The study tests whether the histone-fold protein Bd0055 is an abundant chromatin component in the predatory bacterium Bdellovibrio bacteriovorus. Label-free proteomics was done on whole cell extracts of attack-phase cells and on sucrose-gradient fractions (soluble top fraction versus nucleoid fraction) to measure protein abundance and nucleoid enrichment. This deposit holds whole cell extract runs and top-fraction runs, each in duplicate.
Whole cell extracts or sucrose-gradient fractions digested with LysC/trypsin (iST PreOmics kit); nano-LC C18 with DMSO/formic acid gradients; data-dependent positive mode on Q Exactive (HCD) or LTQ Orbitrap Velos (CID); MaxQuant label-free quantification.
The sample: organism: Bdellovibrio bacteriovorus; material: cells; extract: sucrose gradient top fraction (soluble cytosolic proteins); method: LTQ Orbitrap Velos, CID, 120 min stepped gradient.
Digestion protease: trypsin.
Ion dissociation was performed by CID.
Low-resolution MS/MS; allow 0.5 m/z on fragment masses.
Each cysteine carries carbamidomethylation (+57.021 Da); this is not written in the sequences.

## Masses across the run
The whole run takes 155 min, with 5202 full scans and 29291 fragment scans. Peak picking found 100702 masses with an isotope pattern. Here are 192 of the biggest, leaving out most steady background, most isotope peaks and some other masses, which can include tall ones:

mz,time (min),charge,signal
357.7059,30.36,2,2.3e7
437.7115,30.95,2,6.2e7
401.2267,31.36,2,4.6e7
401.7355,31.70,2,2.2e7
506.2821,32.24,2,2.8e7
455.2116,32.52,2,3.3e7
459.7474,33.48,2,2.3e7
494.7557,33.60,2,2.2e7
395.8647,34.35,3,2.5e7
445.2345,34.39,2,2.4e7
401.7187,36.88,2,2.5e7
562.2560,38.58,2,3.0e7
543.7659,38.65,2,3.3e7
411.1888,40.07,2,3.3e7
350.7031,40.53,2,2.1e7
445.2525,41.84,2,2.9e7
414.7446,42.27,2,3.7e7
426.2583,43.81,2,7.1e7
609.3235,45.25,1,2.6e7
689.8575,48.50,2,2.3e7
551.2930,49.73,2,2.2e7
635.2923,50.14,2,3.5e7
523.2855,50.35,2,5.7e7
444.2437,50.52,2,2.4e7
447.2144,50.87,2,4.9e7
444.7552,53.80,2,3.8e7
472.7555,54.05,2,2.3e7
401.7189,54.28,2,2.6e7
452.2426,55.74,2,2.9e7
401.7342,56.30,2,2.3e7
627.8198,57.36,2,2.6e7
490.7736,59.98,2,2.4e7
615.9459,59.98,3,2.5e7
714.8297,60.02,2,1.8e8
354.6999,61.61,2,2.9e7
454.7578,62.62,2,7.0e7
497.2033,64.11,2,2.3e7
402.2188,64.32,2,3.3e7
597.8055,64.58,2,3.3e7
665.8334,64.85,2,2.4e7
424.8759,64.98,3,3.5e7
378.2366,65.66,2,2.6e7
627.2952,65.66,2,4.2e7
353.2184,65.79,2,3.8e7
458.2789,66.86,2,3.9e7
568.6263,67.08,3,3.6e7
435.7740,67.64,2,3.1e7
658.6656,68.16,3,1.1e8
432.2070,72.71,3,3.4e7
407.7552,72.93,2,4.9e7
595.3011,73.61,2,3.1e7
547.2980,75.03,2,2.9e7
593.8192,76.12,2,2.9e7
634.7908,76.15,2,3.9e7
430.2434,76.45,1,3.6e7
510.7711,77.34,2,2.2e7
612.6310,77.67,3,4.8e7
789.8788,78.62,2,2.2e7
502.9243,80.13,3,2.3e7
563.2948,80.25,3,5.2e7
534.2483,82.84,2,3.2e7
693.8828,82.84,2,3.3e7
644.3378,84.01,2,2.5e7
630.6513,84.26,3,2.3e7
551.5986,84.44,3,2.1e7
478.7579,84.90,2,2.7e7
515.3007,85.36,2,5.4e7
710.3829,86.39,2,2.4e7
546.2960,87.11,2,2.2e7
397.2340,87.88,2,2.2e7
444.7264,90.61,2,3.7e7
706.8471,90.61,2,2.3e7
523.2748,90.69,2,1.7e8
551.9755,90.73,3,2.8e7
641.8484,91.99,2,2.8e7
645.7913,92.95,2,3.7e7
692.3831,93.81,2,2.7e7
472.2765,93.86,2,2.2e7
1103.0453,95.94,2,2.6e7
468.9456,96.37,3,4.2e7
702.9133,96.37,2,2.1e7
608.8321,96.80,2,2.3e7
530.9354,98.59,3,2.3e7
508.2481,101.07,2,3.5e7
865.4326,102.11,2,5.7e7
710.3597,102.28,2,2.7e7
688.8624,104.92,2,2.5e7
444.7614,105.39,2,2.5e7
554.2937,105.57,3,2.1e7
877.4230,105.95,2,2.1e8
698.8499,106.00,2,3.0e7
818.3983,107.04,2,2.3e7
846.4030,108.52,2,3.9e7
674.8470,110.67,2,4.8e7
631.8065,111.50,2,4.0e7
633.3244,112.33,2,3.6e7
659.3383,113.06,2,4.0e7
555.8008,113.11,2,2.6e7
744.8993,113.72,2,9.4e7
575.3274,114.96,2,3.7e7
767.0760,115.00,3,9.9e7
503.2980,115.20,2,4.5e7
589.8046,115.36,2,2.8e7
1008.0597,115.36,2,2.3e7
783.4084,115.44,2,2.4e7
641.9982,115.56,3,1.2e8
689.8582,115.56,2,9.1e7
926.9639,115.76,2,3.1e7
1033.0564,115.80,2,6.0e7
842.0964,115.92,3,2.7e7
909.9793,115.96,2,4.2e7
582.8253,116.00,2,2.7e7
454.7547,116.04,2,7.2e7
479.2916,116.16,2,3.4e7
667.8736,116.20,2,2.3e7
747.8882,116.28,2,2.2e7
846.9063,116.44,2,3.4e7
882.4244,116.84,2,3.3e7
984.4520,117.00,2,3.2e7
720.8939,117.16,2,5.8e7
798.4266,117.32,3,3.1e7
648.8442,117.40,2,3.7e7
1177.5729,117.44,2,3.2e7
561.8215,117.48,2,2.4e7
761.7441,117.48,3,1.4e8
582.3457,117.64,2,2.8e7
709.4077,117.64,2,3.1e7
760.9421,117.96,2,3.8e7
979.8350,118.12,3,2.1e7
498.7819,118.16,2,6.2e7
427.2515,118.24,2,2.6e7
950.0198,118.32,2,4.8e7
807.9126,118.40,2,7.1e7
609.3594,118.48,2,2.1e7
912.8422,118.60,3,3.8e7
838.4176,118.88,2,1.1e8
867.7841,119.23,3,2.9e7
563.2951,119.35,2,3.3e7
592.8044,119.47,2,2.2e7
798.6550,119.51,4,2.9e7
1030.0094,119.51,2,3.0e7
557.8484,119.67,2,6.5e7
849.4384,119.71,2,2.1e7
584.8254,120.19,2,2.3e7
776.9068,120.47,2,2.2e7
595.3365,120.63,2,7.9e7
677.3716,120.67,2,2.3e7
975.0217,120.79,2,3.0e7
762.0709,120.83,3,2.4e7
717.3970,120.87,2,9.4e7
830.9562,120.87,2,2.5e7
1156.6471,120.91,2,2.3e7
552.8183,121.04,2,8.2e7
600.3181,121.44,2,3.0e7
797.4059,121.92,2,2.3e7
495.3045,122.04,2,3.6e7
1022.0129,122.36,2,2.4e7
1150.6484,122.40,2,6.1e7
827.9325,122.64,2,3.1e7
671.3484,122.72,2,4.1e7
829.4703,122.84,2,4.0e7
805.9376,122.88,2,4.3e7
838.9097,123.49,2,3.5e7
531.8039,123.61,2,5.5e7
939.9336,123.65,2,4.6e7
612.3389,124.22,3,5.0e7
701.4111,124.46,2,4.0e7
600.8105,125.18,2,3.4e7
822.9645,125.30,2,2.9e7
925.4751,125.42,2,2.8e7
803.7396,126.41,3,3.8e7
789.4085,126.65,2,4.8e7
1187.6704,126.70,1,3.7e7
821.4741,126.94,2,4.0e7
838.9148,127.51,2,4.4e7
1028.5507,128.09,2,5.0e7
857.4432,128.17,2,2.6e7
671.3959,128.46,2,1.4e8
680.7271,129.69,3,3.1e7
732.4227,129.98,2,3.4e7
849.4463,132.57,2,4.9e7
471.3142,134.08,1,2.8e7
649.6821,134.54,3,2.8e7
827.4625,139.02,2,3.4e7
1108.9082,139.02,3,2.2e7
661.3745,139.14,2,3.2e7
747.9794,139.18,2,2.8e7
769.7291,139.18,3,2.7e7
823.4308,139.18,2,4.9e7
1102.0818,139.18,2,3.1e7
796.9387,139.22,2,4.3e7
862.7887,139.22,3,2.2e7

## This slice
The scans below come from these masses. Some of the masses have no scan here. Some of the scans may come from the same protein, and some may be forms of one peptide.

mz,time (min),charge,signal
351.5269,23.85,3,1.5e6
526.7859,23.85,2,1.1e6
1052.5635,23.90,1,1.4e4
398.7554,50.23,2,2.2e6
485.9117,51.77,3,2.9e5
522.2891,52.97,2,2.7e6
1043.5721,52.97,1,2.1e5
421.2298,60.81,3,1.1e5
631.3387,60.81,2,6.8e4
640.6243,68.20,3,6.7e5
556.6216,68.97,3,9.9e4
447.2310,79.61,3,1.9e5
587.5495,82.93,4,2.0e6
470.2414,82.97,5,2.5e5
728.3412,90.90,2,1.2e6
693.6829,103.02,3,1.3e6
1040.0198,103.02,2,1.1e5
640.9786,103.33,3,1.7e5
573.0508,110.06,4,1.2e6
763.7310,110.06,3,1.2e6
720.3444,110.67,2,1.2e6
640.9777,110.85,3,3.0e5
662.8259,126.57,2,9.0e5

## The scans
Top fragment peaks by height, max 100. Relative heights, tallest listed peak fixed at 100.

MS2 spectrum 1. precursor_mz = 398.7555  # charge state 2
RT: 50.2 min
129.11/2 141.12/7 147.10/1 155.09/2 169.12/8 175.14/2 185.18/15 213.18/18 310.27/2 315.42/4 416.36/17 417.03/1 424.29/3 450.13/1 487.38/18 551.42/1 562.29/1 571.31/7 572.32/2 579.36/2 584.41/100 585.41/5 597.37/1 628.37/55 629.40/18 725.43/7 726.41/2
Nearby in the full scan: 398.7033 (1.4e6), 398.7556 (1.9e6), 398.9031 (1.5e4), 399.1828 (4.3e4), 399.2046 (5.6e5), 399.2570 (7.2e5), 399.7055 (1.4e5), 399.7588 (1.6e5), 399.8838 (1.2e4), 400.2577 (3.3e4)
First choice: VIPAQIR
Confidence: probable, 90%
Runners-up: none found
Protein: Glycine dehydrogenase (decarboxylating) (gcvP, Q6MPZ6)
Assignments: y1 at 175.14; a2 at 185.18; b2 at 213.18; b3 at 310.27; y3 at 416.36; y4 at 487.38; y5 at 584.41; y5 M+1 at 585.41

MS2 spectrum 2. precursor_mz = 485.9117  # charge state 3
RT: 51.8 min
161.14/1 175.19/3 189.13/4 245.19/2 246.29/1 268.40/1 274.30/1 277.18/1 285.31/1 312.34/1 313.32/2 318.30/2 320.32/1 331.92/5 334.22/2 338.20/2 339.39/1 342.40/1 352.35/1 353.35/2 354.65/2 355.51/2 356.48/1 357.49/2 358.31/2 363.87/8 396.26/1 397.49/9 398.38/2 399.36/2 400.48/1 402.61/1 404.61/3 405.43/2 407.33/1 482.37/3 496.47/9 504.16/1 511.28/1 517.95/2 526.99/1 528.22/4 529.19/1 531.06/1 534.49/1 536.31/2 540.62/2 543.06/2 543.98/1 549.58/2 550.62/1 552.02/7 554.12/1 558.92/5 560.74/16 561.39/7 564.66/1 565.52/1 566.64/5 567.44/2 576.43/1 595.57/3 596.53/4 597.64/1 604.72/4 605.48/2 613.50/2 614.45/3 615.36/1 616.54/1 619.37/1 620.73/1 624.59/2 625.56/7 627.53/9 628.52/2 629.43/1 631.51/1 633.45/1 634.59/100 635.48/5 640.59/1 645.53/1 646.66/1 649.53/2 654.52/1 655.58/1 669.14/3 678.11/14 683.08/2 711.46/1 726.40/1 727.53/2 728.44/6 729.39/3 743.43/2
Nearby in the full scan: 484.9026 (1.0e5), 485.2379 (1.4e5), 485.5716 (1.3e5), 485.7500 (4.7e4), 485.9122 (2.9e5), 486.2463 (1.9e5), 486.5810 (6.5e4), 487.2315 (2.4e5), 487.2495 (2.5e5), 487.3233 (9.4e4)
First choice: TSFETLQIHHDK
Confidence: secure, 99%
Runners-up: none found
Protein: histidine kinase (kdpD, Q6MLZ7)
Assignments: b2 at 189.13; y8^2 at 496.47; y4 at 536.31; y9^2 at 560.74; y10^2 at 634.59; y5 at 649.53; y11^2 at 678.11

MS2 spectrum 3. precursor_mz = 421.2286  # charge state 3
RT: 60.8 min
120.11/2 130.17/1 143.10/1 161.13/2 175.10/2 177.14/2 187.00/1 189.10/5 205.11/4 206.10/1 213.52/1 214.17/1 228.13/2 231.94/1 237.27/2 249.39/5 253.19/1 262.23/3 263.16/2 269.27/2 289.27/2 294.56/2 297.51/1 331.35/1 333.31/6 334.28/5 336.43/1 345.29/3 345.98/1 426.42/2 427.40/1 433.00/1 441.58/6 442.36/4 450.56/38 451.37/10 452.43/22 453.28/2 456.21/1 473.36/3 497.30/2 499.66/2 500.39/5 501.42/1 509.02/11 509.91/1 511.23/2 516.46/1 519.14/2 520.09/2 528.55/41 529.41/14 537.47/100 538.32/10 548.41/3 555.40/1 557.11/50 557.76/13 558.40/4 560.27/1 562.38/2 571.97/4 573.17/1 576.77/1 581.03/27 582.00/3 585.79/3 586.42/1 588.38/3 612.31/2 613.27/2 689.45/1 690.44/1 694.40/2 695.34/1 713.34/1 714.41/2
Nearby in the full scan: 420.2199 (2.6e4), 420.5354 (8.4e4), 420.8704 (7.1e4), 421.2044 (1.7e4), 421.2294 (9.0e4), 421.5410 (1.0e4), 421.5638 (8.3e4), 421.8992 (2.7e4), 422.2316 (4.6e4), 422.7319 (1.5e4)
First choice: TSGIDVTDVAKR
Confidence: secure, 99%
Runners-up: none found
Protein: Glycine dehydrogenase (decarboxylating) (gcvP, Q6MPZ6)
Assignments: a2 at 161.13; y1 at 175.10; b2 at 189.10; y6^2 at 345.29; y8^2 at 452.43; y4 at 473.36; y9^2 at 509.02; y10-18^2 at 528.55; y10^2 at 537.47; y11^2 at 581.03; y5 at 588.38

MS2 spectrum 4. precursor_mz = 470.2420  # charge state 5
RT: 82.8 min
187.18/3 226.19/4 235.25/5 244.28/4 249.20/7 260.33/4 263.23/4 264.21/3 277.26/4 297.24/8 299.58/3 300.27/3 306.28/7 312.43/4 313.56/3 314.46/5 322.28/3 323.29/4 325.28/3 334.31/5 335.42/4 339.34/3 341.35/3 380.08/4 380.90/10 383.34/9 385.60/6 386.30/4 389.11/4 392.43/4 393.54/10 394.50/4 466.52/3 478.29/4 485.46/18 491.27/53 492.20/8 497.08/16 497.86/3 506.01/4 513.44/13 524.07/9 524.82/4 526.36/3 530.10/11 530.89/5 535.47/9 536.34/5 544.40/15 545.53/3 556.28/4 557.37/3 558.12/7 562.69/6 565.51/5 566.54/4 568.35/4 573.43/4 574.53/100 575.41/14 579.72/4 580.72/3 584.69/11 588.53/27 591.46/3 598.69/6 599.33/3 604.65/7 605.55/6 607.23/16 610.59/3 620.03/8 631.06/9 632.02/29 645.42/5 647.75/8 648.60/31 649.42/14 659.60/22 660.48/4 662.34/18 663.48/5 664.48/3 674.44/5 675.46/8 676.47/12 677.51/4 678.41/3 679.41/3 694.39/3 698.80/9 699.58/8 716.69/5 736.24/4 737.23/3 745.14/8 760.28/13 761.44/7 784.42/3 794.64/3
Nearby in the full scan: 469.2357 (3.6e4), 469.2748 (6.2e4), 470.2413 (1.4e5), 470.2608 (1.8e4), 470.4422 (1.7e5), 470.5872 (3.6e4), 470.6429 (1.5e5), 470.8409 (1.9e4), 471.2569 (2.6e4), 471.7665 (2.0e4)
First choice: TTHAYADVGNGISEHGLLNHLK
Confidence: secure, 99%
Runners-up: none found
Protein: Glycine dehydrogenase (decarboxylating) (gcvP, Q6MPZ6)
Assignments: b7^2 at 380.90; y14^3 at 497.08; y15^3 at 530.10; b11-18^2 at 535.47; b11^2 at 544.40; y10^2 or b5 at 574.53; y11^2 at 631.06; y12^2 at 659.60; y14^2 at 745.14; b7 at 760.28; b7 M+1 at 761.44

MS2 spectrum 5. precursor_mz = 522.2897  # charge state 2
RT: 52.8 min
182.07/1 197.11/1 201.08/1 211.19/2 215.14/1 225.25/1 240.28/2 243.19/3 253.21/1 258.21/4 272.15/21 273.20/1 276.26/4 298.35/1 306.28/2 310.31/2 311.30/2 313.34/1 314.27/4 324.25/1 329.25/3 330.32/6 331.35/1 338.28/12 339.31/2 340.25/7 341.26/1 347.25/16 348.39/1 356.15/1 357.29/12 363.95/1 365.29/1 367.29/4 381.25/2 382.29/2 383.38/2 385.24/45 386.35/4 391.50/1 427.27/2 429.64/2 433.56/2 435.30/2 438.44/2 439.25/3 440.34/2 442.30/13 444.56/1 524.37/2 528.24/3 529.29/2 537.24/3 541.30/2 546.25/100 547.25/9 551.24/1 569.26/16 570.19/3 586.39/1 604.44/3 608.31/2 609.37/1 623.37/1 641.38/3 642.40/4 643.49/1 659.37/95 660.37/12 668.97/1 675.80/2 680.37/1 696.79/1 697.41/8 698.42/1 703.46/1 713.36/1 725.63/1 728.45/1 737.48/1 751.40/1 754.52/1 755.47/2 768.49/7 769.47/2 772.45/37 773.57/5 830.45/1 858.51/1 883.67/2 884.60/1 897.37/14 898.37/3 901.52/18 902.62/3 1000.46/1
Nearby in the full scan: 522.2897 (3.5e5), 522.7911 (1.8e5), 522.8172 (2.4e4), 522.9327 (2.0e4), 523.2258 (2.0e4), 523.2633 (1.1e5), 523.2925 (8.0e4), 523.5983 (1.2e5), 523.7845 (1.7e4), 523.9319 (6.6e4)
First choice: AAEIIAQAEK
Confidence: secure, 99%
Runners-up: none found
Protein: Glycine dehydrogenase (decarboxylating) (gcvP, Q6MPZ6)
Assignments: y2-18 at 258.21; b3 at 272.15; y2 at 276.26; y3-18 at 329.25; y3 at 347.25; a4 at 357.29; b4-18 at 367.29; b4 at 385.24; b4 M+1 at 386.35; y8-18^2 at 442.30; y5-18 at 528.24; y5 at 546.25; y5 M+1 at 547.25; b6 at 569.26; b6 M+1 at 570.19; y6-18 at 641.38; y6-17 at 642.40; y6-17 M+1 at 643.49; y6 at 659.37; y6 M+1 at 660.37; b7 at 697.41; b7 M+1 at 698.42; b8 at 768.49; b8 M+1 at 769.47; y7 at 772.45; y7 M+1 at 773.57; b9 at 897.37; b9 M+1 at 898.37; y8 at 901.52; y8 M+1 at 902.62

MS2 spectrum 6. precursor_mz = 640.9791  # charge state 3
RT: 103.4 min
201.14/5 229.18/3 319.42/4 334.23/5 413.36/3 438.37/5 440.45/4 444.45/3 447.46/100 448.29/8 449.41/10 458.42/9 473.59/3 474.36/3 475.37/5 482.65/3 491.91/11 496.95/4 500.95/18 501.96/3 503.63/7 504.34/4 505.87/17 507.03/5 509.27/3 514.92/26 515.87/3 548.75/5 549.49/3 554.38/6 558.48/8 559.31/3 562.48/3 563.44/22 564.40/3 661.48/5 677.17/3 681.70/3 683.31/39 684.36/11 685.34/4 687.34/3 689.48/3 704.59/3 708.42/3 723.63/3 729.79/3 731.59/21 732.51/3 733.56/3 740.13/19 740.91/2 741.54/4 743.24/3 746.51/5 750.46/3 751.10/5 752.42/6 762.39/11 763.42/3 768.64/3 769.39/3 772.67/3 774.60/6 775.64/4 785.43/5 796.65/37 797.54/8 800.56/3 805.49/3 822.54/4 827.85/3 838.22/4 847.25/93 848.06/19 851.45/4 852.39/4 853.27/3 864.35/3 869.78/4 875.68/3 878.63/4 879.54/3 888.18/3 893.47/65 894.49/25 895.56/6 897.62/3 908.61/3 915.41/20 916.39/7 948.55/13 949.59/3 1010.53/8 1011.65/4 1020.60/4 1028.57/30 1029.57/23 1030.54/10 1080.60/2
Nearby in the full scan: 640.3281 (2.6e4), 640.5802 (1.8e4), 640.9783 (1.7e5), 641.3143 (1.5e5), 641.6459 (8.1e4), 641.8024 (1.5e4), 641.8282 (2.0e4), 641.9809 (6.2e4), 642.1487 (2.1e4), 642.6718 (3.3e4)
First choice: DLTLTHSM[+15.9949]IPLGSCTMK
Confidence: uncertain, 50%
Runners-up: DITLTHSM[+15.9949]IPLGSCTMK, uncertain, 50%
I/L variants: identical fragment masses.
Protein: Glycine dehydrogenase (decarboxylating) (gcvP, Q6MPZ6)
Assignments (best match): a2 at 201.14; b2 at 229.18; y8^2 at 447.46; b8-18^2 at 449.41; b8^2 at 458.42; b9-18^2 at 505.87; b9^2 at 514.92; b10^2 at 563.44; y6 at 683.31; y6 M+1 at 684.36; y13^2 at 740.13; b7-18 at 750.46; y14^2 at 796.65; y15^2 at 847.25; y8 at 893.47; y8 M+1 at 894.49; b8 at 915.41; b8 M+1 at 916.39; b9-18 at 1010.53; b9-18 M+1 at 1011.65; b9 at 1028.57; b9 M+1 at 1029.57

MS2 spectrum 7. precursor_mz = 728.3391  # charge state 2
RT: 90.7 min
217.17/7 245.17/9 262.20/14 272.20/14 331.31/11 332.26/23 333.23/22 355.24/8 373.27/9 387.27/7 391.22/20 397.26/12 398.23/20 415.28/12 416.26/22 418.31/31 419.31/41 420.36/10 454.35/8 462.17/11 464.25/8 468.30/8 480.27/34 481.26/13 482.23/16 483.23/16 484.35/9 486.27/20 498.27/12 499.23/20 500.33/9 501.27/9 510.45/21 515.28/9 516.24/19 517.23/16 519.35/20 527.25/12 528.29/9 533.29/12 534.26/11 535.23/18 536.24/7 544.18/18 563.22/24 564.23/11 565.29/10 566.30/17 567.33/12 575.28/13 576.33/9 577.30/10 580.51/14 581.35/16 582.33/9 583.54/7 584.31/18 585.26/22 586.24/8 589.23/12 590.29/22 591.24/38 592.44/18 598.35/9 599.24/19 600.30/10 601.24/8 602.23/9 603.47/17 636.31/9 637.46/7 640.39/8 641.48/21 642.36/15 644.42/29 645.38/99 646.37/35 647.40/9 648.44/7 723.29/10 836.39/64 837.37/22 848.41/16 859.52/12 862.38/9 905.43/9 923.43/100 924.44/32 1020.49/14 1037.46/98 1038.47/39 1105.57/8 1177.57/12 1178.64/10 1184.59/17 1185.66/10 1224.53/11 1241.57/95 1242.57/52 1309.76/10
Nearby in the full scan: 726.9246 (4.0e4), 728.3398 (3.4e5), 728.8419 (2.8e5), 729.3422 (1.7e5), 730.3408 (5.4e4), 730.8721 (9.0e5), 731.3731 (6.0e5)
First choice: TLGFNSLDQM[+15.9949]ADK
Confidence: secure, 99%
Runners-up: none found
Protein: Glycine dehydrogenase (decarboxylating) (gcvP, Q6MPZ6)
Assignments: y2-17 at 245.17; y2 at 262.20; b3 at 272.20; y3 at 333.23; a4 at 391.22; b4 at 419.31; b4 M+1 at 420.36; y4-18 or y8^2 at 462.17; y4 at 480.27; y4 M+1 at 481.26; b5-18 at 515.28; b5-17 at 516.24; y9^2 at 519.35; b5 at 533.29; y5-18 at 590.29; y5-17 at 591.24; y5-17 M+1 at 592.44; b6-18 at 602.23; y6 at 723.29; y7 at 836.39; y7 M+1 at 837.37; b8 at 848.41; y8-18 at 905.43; y8 at 923.43; y8 M+1 at 924.44; y9-17 at 1020.49; y9 at 1037.46; y9 M+1 at 1038.47; b10-18 at 1105.57; b11-17 at 1177.57; b11-17 M+1 at 1178.64; y10 at 1184.59; y10 M+1 at 1185.66; y11-17 at 1224.53; y11 at 1241.57; y11 M+1 at 1242.57

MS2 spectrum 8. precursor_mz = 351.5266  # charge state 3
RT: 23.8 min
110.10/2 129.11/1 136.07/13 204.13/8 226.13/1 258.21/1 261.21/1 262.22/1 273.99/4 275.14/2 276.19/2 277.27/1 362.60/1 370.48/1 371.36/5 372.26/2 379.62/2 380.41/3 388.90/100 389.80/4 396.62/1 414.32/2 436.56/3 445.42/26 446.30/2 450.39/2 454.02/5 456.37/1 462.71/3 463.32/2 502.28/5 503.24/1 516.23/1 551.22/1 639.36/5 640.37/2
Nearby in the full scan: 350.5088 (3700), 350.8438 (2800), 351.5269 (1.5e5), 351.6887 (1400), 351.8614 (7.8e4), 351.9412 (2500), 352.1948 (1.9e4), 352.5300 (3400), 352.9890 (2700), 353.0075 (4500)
First choice: YIHHLQNK
Confidence: secure, 99%
Runners-up: none found
Protein: Glycine dehydrogenase (decarboxylating) (gcvP, Q6MPZ6)
Assignments: Imm-H at 110.10; Imm-Y at 136.07; y6^2 at 388.90; y7^2 at 445.42; b7^2 at 454.02; y4 at 502.28; y4 M+1 at 503.24; y5 at 639.36; y5 M+1 at 640.37

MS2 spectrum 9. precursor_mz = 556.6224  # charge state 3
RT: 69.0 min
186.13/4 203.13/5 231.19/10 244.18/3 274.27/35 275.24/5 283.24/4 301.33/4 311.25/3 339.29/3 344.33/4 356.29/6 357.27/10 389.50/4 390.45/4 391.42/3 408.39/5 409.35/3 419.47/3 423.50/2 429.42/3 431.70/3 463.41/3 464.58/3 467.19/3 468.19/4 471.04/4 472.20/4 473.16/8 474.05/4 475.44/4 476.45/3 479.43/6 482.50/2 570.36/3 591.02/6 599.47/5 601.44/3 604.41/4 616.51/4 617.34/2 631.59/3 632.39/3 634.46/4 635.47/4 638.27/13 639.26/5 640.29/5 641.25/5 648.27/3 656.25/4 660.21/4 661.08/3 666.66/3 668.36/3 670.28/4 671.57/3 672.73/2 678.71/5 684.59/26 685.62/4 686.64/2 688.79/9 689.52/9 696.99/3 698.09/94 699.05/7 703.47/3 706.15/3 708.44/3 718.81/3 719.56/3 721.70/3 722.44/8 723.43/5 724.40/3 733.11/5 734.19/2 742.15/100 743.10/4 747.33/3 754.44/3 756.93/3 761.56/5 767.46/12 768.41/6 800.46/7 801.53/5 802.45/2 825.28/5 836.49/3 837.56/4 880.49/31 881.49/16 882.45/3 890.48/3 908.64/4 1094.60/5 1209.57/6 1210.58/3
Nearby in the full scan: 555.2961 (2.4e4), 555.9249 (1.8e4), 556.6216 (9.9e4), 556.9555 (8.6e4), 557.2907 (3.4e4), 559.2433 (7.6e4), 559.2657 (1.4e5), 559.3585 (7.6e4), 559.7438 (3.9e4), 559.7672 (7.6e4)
First choice: GKN[+0.9840]GLVAHECIVDVR
Confidence: favoured, 80%
Runners-up: none found
Protein: Glycine dehydrogenase (decarboxylating) (gcvP, Q6MPZ6), if the peptide is right
Assignments: b2 at 186.13; y2 at 274.27; b6 at 570.36; y5 at 601.44; y12^2 at 684.59; b13-18^2 at 688.79; b13^2 at 698.09; y13^2 at 742.15

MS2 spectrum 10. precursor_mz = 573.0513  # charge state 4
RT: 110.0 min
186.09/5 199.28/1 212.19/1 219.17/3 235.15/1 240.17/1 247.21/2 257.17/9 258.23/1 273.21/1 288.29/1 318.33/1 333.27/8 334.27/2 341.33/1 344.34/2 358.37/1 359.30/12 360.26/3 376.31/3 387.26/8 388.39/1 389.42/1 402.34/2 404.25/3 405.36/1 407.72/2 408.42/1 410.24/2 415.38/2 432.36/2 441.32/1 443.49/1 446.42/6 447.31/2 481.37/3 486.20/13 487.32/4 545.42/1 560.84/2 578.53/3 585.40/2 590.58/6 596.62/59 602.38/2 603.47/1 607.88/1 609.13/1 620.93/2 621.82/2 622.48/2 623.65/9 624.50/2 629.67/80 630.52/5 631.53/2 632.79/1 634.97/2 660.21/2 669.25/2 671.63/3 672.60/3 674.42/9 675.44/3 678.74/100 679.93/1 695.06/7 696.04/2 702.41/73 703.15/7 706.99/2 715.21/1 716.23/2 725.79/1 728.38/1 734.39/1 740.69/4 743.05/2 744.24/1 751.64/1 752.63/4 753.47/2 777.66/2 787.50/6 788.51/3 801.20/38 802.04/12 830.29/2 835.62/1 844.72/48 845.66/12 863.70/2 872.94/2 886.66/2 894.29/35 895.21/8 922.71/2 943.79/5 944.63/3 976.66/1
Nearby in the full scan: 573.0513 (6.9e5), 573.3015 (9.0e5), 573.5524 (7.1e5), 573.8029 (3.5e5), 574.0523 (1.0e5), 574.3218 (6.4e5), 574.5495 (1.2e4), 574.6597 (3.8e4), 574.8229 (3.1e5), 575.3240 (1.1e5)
First choice: ANAFVVSPDMHPHVIEVIGTR
Confidence: secure, 99%
Runners-up: none found
Protein: Glycine dehydrogenase (decarboxylating) (gcvP, Q6MPZ6)
Assignments: b2 at 186.09; b3 at 257.17; y3 at 333.27; b4-17 at 387.26; b4-17 M+1 at 388.39; b4 at 404.25; y4 at 446.42; y4 M+1 at 447.31; b5-17 at 486.20; b5-17 M+1 at 487.32; y10^2 at 560.84; y16^3 at 596.62; y17-18^3 at 623.65; y11^2 or y17^3 at 629.67; y6 at 674.42; y6 M+1 at 675.44; y18^3 at 678.74; y12^2 at 695.06; b13^2 or y19^3 at 702.41; y13^2 at 752.63; y7 at 787.50; y7 M+1 at 788.51; y14^2 at 801.20; y15^2 at 844.72; y8 at 886.66; y16^2 at 894.29; b17^2 at 922.71

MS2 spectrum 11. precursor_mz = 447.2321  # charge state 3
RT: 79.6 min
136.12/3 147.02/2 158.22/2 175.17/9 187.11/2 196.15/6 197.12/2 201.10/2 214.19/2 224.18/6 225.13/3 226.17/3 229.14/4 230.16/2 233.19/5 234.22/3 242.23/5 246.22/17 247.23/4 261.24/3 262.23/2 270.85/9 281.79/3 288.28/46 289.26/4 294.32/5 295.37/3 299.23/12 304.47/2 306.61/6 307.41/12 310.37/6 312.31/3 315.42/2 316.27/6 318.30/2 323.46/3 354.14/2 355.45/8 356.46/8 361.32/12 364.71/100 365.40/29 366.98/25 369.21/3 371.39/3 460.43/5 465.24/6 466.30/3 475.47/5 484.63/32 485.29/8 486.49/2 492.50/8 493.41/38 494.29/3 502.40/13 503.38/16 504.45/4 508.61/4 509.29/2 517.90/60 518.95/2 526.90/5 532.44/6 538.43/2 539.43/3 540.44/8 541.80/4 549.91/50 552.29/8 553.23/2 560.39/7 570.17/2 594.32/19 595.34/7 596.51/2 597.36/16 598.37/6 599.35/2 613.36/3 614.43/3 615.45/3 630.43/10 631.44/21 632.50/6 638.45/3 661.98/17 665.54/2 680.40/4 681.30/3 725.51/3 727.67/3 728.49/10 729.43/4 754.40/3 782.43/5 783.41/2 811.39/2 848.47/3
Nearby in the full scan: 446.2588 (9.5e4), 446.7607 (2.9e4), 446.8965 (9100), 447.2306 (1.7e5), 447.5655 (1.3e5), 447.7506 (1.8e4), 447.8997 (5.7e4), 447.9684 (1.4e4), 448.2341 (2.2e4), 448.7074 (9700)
First choice: QLLQEMGHDLR
Confidence: secure, 99%
Runners-up: none found
Protein: histidine kinase (kdpD, Q6MLZ7)
Assignments: y1 at 175.17; b2 at 242.23; y4^2 at 270.85; y2 at 288.28; y5^2 at 299.23; y6^2 at 364.71; y9^3 at 366.98; y8^2 at 493.41; b9-18^2 at 517.90; y4 at 540.44; y9^2 at 549.91; b5-18 at 594.32; b5-18 M+1 at 595.34; y5 at 597.36; y5 M+1 at 598.37; y6 at 728.49; y6 M+1 at 729.43

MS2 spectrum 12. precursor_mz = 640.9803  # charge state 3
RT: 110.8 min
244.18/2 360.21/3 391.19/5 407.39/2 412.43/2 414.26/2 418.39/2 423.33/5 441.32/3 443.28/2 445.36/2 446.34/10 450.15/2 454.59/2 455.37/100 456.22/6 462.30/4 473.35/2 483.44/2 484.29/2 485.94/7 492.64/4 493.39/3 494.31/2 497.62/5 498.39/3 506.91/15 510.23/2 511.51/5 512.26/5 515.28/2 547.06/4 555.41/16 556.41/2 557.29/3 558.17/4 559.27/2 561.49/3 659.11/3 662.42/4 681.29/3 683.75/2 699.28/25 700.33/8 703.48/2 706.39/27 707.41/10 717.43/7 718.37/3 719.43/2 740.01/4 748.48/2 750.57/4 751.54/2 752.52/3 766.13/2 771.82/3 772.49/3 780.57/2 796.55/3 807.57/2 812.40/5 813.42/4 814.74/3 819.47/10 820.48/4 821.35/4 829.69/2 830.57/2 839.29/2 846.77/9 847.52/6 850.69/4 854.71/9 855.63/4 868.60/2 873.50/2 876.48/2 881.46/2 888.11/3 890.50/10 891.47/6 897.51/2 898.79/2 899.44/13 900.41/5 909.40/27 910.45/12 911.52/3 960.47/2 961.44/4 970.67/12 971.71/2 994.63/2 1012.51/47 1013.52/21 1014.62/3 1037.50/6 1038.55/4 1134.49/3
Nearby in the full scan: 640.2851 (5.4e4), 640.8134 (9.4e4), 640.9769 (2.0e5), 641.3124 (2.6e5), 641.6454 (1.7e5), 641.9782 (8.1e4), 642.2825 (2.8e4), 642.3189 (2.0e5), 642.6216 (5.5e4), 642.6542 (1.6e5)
First choice: DLTLTHSMIPLGSCTM[+15.9949]K
Confidence: uncertain, 50%
Runners-up: DITLTHSMIPLGSCTM[+15.9949]K, uncertain, 50%
I/L variants: identical fragment masses.
Protein: Glycine dehydrogenase (decarboxylating) (gcvP, Q6MPZ6)
Assignments (best match): b4 at 443.28; y8-18^2 at 446.34; y8^2 at 455.37; b9^2 at 506.91; b10^2 at 555.41; y6 at 699.28; y6 M+1 at 700.33; y7 at 812.40; y15^2 at 846.77; b8 at 899.44; b8 M+1 at 900.41; y8 at 909.40; y8 M+1 at 910.45; b9 at 1012.51; b9 M+1 at 1013.52

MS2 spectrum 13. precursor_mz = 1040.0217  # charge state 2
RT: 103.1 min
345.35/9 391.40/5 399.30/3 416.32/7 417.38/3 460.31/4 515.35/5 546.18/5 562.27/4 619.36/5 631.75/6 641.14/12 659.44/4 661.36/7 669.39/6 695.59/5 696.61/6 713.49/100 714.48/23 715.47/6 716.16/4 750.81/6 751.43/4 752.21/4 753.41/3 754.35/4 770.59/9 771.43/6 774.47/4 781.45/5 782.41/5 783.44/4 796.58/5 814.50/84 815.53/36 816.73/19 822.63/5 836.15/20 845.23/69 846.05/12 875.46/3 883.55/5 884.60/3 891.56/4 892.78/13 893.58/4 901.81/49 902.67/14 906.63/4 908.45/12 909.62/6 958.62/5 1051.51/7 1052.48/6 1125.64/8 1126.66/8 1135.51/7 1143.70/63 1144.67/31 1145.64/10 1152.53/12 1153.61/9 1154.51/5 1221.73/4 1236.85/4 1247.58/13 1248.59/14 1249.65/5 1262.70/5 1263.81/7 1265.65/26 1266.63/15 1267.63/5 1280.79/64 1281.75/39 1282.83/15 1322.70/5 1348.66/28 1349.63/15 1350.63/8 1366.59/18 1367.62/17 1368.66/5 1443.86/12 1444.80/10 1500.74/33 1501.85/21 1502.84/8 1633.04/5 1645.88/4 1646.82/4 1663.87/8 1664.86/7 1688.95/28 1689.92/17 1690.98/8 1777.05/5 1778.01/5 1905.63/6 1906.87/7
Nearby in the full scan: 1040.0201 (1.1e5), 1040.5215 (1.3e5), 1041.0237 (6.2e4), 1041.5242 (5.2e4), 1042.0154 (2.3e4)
First choice: NYIGMGYHDTITPTVIQR
Confidence: secure, 99%
Runners-up: none found
Protein: Glycine dehydrogenase (decarboxylating) (gcvP, Q6MPZ6)
Assignments: b3 at 391.40; y3-17 at 399.30; y3 at 416.32; y4 at 515.35; b5-17 at 562.27; b6-17 at 619.36; y11^2 at 641.14; y6 at 713.49; y6 M+1 at 714.48; b7-18 at 781.45; y7-18 at 796.58; y7 at 814.50; y7 M+1 at 815.53; y15-18^2 at 836.15; y15^2 at 845.23; y16^2 at 901.81; a8 at 908.45; b9 at 1051.51; y10-18 at 1125.64; y10-17 at 1126.66; b10-17 at 1135.51; y10 at 1143.70; y10 M+1 at 1144.67; b10 at 1152.53; b10 M+1 at 1153.61; b11-18 at 1247.58; b11-17 at 1248.59; b11-17 M+1 at 1249.65; y11-18 at 1262.70; y11-17 at 1263.81; b11 at 1265.65; b11 M+1 at 1266.63; y11 at 1280.79; y11 M+1 at 1281.75; b12-18 at 1348.66; b12 at 1366.59; b12 M+1 at 1367.62; y12 at 1443.86; y12 M+1 at 1444.80; y13 at 1500.74; y13 M+1 at 1501.85; b15-18 at 1645.88; b15-17 at 1646.82; b15 at 1663.87; b15 M+1 at 1664.86; y15 at 1688.95; y15 M+1 at 1689.92; b16 at 1777.05; b16 M+1 at 1778.01

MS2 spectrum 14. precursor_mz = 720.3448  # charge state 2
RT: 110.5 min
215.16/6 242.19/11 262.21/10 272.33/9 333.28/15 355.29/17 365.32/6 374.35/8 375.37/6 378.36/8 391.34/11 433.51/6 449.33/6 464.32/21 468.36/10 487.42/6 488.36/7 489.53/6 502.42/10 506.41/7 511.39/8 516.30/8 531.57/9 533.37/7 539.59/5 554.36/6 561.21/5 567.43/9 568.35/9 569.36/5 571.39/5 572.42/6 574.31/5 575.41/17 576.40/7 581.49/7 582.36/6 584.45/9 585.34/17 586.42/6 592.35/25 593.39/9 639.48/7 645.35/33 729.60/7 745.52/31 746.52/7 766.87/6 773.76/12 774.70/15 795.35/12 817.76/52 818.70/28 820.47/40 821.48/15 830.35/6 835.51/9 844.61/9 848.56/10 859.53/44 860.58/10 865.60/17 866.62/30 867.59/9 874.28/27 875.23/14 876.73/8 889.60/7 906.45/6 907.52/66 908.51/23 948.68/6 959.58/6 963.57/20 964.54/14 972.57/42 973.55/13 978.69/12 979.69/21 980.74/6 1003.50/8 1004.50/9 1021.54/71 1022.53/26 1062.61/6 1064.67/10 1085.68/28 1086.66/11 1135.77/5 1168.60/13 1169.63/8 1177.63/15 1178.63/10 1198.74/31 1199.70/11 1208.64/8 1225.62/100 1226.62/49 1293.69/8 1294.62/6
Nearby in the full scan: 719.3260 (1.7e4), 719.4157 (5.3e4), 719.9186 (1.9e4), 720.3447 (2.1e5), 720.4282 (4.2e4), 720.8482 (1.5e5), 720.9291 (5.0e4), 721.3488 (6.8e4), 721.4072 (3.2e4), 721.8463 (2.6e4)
Relative to scan 7, the neutral mass is about 15.99 Da lighter. Recurring here: that scan's b3, b5, b8, y2 and y3. Shifted by that mass, divided by the ion's charge: that scan's y4 to 464.32, y7 to 820.47, y8 to 907.52, y9 to 1021.54, y9^2 to 511.39.
First choice: TLGFNSLDQMADK
Confidence: secure, 99%
Runners-up: none found
Protein: Glycine dehydrogenase (decarboxylating) (gcvP, Q6MPZ6)
Assignments: b2 at 215.16; y2 at 262.21; b3 at 272.33; y3 at 333.28; a4 at 391.34; y4 at 464.32; y9^2 at 511.39; b5-17 at 516.30; b5 at 533.37; y5-18 at 574.31; y5 at 592.35; y5 M+1 at 593.39; y7 at 820.47; y7 M+1 at 821.48; b8 at 848.56; y8-18 at 889.60; y8 at 907.52; y8 M+1 at 908.51; b9-17 at 959.58; y9-18 at 1003.50; y9-17 at 1004.50; y9 at 1021.54; y9 M+1 at 1022.53; y10 at 1168.60; y10 M+1 at 1169.63; y11-17 at 1208.64; y11 at 1225.62; y11 M+1 at 1226.62; b12 at 1293.69; b12 M+1 at 1294.62

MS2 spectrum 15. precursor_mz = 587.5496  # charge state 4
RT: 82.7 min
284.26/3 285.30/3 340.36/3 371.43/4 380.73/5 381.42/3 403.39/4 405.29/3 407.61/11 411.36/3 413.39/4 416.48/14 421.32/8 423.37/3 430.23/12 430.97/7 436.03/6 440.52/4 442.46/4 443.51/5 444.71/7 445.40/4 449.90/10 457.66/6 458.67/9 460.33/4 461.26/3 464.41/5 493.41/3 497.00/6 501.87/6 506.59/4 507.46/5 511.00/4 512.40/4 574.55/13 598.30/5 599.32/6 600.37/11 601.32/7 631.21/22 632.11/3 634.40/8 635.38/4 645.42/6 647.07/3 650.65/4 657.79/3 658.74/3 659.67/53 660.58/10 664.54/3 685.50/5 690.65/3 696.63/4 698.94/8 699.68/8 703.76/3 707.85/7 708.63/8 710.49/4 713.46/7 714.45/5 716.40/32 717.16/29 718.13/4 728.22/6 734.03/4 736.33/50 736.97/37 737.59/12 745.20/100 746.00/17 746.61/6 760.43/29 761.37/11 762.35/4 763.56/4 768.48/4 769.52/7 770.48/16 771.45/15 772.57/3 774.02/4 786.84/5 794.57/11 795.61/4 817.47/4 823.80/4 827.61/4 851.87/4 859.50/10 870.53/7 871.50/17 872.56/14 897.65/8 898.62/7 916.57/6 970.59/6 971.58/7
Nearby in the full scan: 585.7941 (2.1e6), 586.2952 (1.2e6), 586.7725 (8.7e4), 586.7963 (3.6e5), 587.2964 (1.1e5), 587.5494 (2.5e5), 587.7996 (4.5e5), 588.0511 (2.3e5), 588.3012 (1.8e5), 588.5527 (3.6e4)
The same neutral mass as scan 4, in a different charge state and at about the same time. The peaks in common include scan 4's b7, y11^2, y12^2 and y14^2.
First choice: TTHAYADVGNGISEHGLLNHLK
Confidence: secure, 99%
Runners-up: none found
Protein: Glycine dehydrogenase (decarboxylating) (gcvP, Q6MPZ6)
Assignments: b4 at 411.36; b8^2 at 430.23; y10^2 at 574.55; y11^2 at 631.21; b6 at 645.42; y12^2 at 659.67; y13^2 at 716.40; y6 at 737.59; y14^2 at 745.20; b7 at 760.43; b7 M+1 at 761.37; y7 at 794.57; y7 M+1 at 795.61; b8 at 859.50; b9 at 916.57

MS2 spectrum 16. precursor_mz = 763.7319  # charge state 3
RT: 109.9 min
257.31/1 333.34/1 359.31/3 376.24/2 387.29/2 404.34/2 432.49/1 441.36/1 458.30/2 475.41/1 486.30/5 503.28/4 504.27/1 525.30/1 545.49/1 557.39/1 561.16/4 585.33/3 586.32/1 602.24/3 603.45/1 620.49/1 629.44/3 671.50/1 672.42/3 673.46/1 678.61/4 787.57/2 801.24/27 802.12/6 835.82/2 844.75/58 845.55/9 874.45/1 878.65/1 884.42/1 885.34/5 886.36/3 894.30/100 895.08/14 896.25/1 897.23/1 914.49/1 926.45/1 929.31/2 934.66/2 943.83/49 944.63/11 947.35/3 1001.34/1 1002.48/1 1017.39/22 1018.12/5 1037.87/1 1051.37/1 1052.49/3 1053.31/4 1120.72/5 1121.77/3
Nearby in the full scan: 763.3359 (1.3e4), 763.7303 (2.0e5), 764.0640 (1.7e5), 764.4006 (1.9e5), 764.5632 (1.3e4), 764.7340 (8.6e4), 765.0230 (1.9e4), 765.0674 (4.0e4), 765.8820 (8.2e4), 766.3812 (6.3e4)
Same neutral mass as scan 10, in a different charge state and at about the same time. The peaks in common include that scan's b4, y10^2, y14^2, y15^2, y16^2 and y18^3.
First choice: ANAFVVSPDMHPHVIEVIGTR
Confidence: secure, 99%
Runners-up: none found
Protein: Glycine dehydrogenase (decarboxylating) (gcvP, Q6MPZ6)
Assignments: b4 at 404.34; b5-17 at 486.30; b5 at 503.28; b5 M+1 at 504.27; y10^2 at 561.16; b6 at 602.24; y18^3 at 678.61; y14^2 at 801.24; y15^2 at 844.75; y16^2 at 894.30; y17^2 at 943.83; y18^2 at 1017.39; y19^2 at 1052.49; y10 at 1120.72; y10 M+1 at 1121.77

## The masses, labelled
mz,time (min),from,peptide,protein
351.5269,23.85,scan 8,YIHHLQNK,gcvP
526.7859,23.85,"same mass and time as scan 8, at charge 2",YIHHLQNK,gcvP
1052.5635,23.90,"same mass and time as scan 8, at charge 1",YIHHLQNK,gcvP
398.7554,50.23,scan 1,VIPAQIR,gcvP
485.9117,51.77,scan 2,TSFETLQIHHDK,kdpD
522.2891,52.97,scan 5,AAEIIAQAEK,gcvP
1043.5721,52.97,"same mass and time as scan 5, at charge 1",AAEIIAQAEK,gcvP
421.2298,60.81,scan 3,TSGIDVTDVAKR,gcvP
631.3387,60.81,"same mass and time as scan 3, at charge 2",TSGIDVTDVAKR,gcvP
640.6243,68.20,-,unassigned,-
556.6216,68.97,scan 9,GKN[+0.9840]GLVAHECIVDVR (uncertain),"gcvP, if the peptide is right"
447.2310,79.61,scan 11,QLLQEMGHDLR,kdpD
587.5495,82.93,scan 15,TTHAYADVGNGISEHGLLNHLK,gcvP
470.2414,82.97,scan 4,TTHAYADVGNGISEHGLLNHLK,gcvP
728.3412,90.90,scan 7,TLGFNSLDQM[+15.9949]ADK,gcvP
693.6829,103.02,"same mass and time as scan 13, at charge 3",NYIGMGYHDTITPTVIQR,gcvP
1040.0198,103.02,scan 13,NYIGMGYHDTITPTVIQR,gcvP
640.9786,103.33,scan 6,DLTLTHSM[+15.9949]IPLGSCTMK (I or L uncertain),gcvP
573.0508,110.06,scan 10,ANAFVVSPDMHPHVIEVIGTR,gcvP
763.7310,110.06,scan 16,ANAFVVSPDMHPHVIEVIGTR,gcvP
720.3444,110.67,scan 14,TLGFNSLDQMADK,gcvP
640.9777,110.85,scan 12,DLTLTHSMIPLGSCTM[+15.9949]K (I or L uncertain),gcvP
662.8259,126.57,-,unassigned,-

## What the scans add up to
- Scans 1, 3, 4, 5, 6, 7, 8, 10, 12, 13, 14, 15 and 16: 9 peptides of Glycine dehydrogenase (decarboxylating) (gcvP, Q6MPZ6). These scans cover residues 30-71, 82-99, 168-188, 396-405, 488-512 and 822-833 of its 958 residues. Scan 9 may belong here too.
- Scans 2 and 11: 2 peptides of histidine kinase (kdpD, Q6MLZ7). These scans cover residues 291-301 and 309-320 of its 514 residues.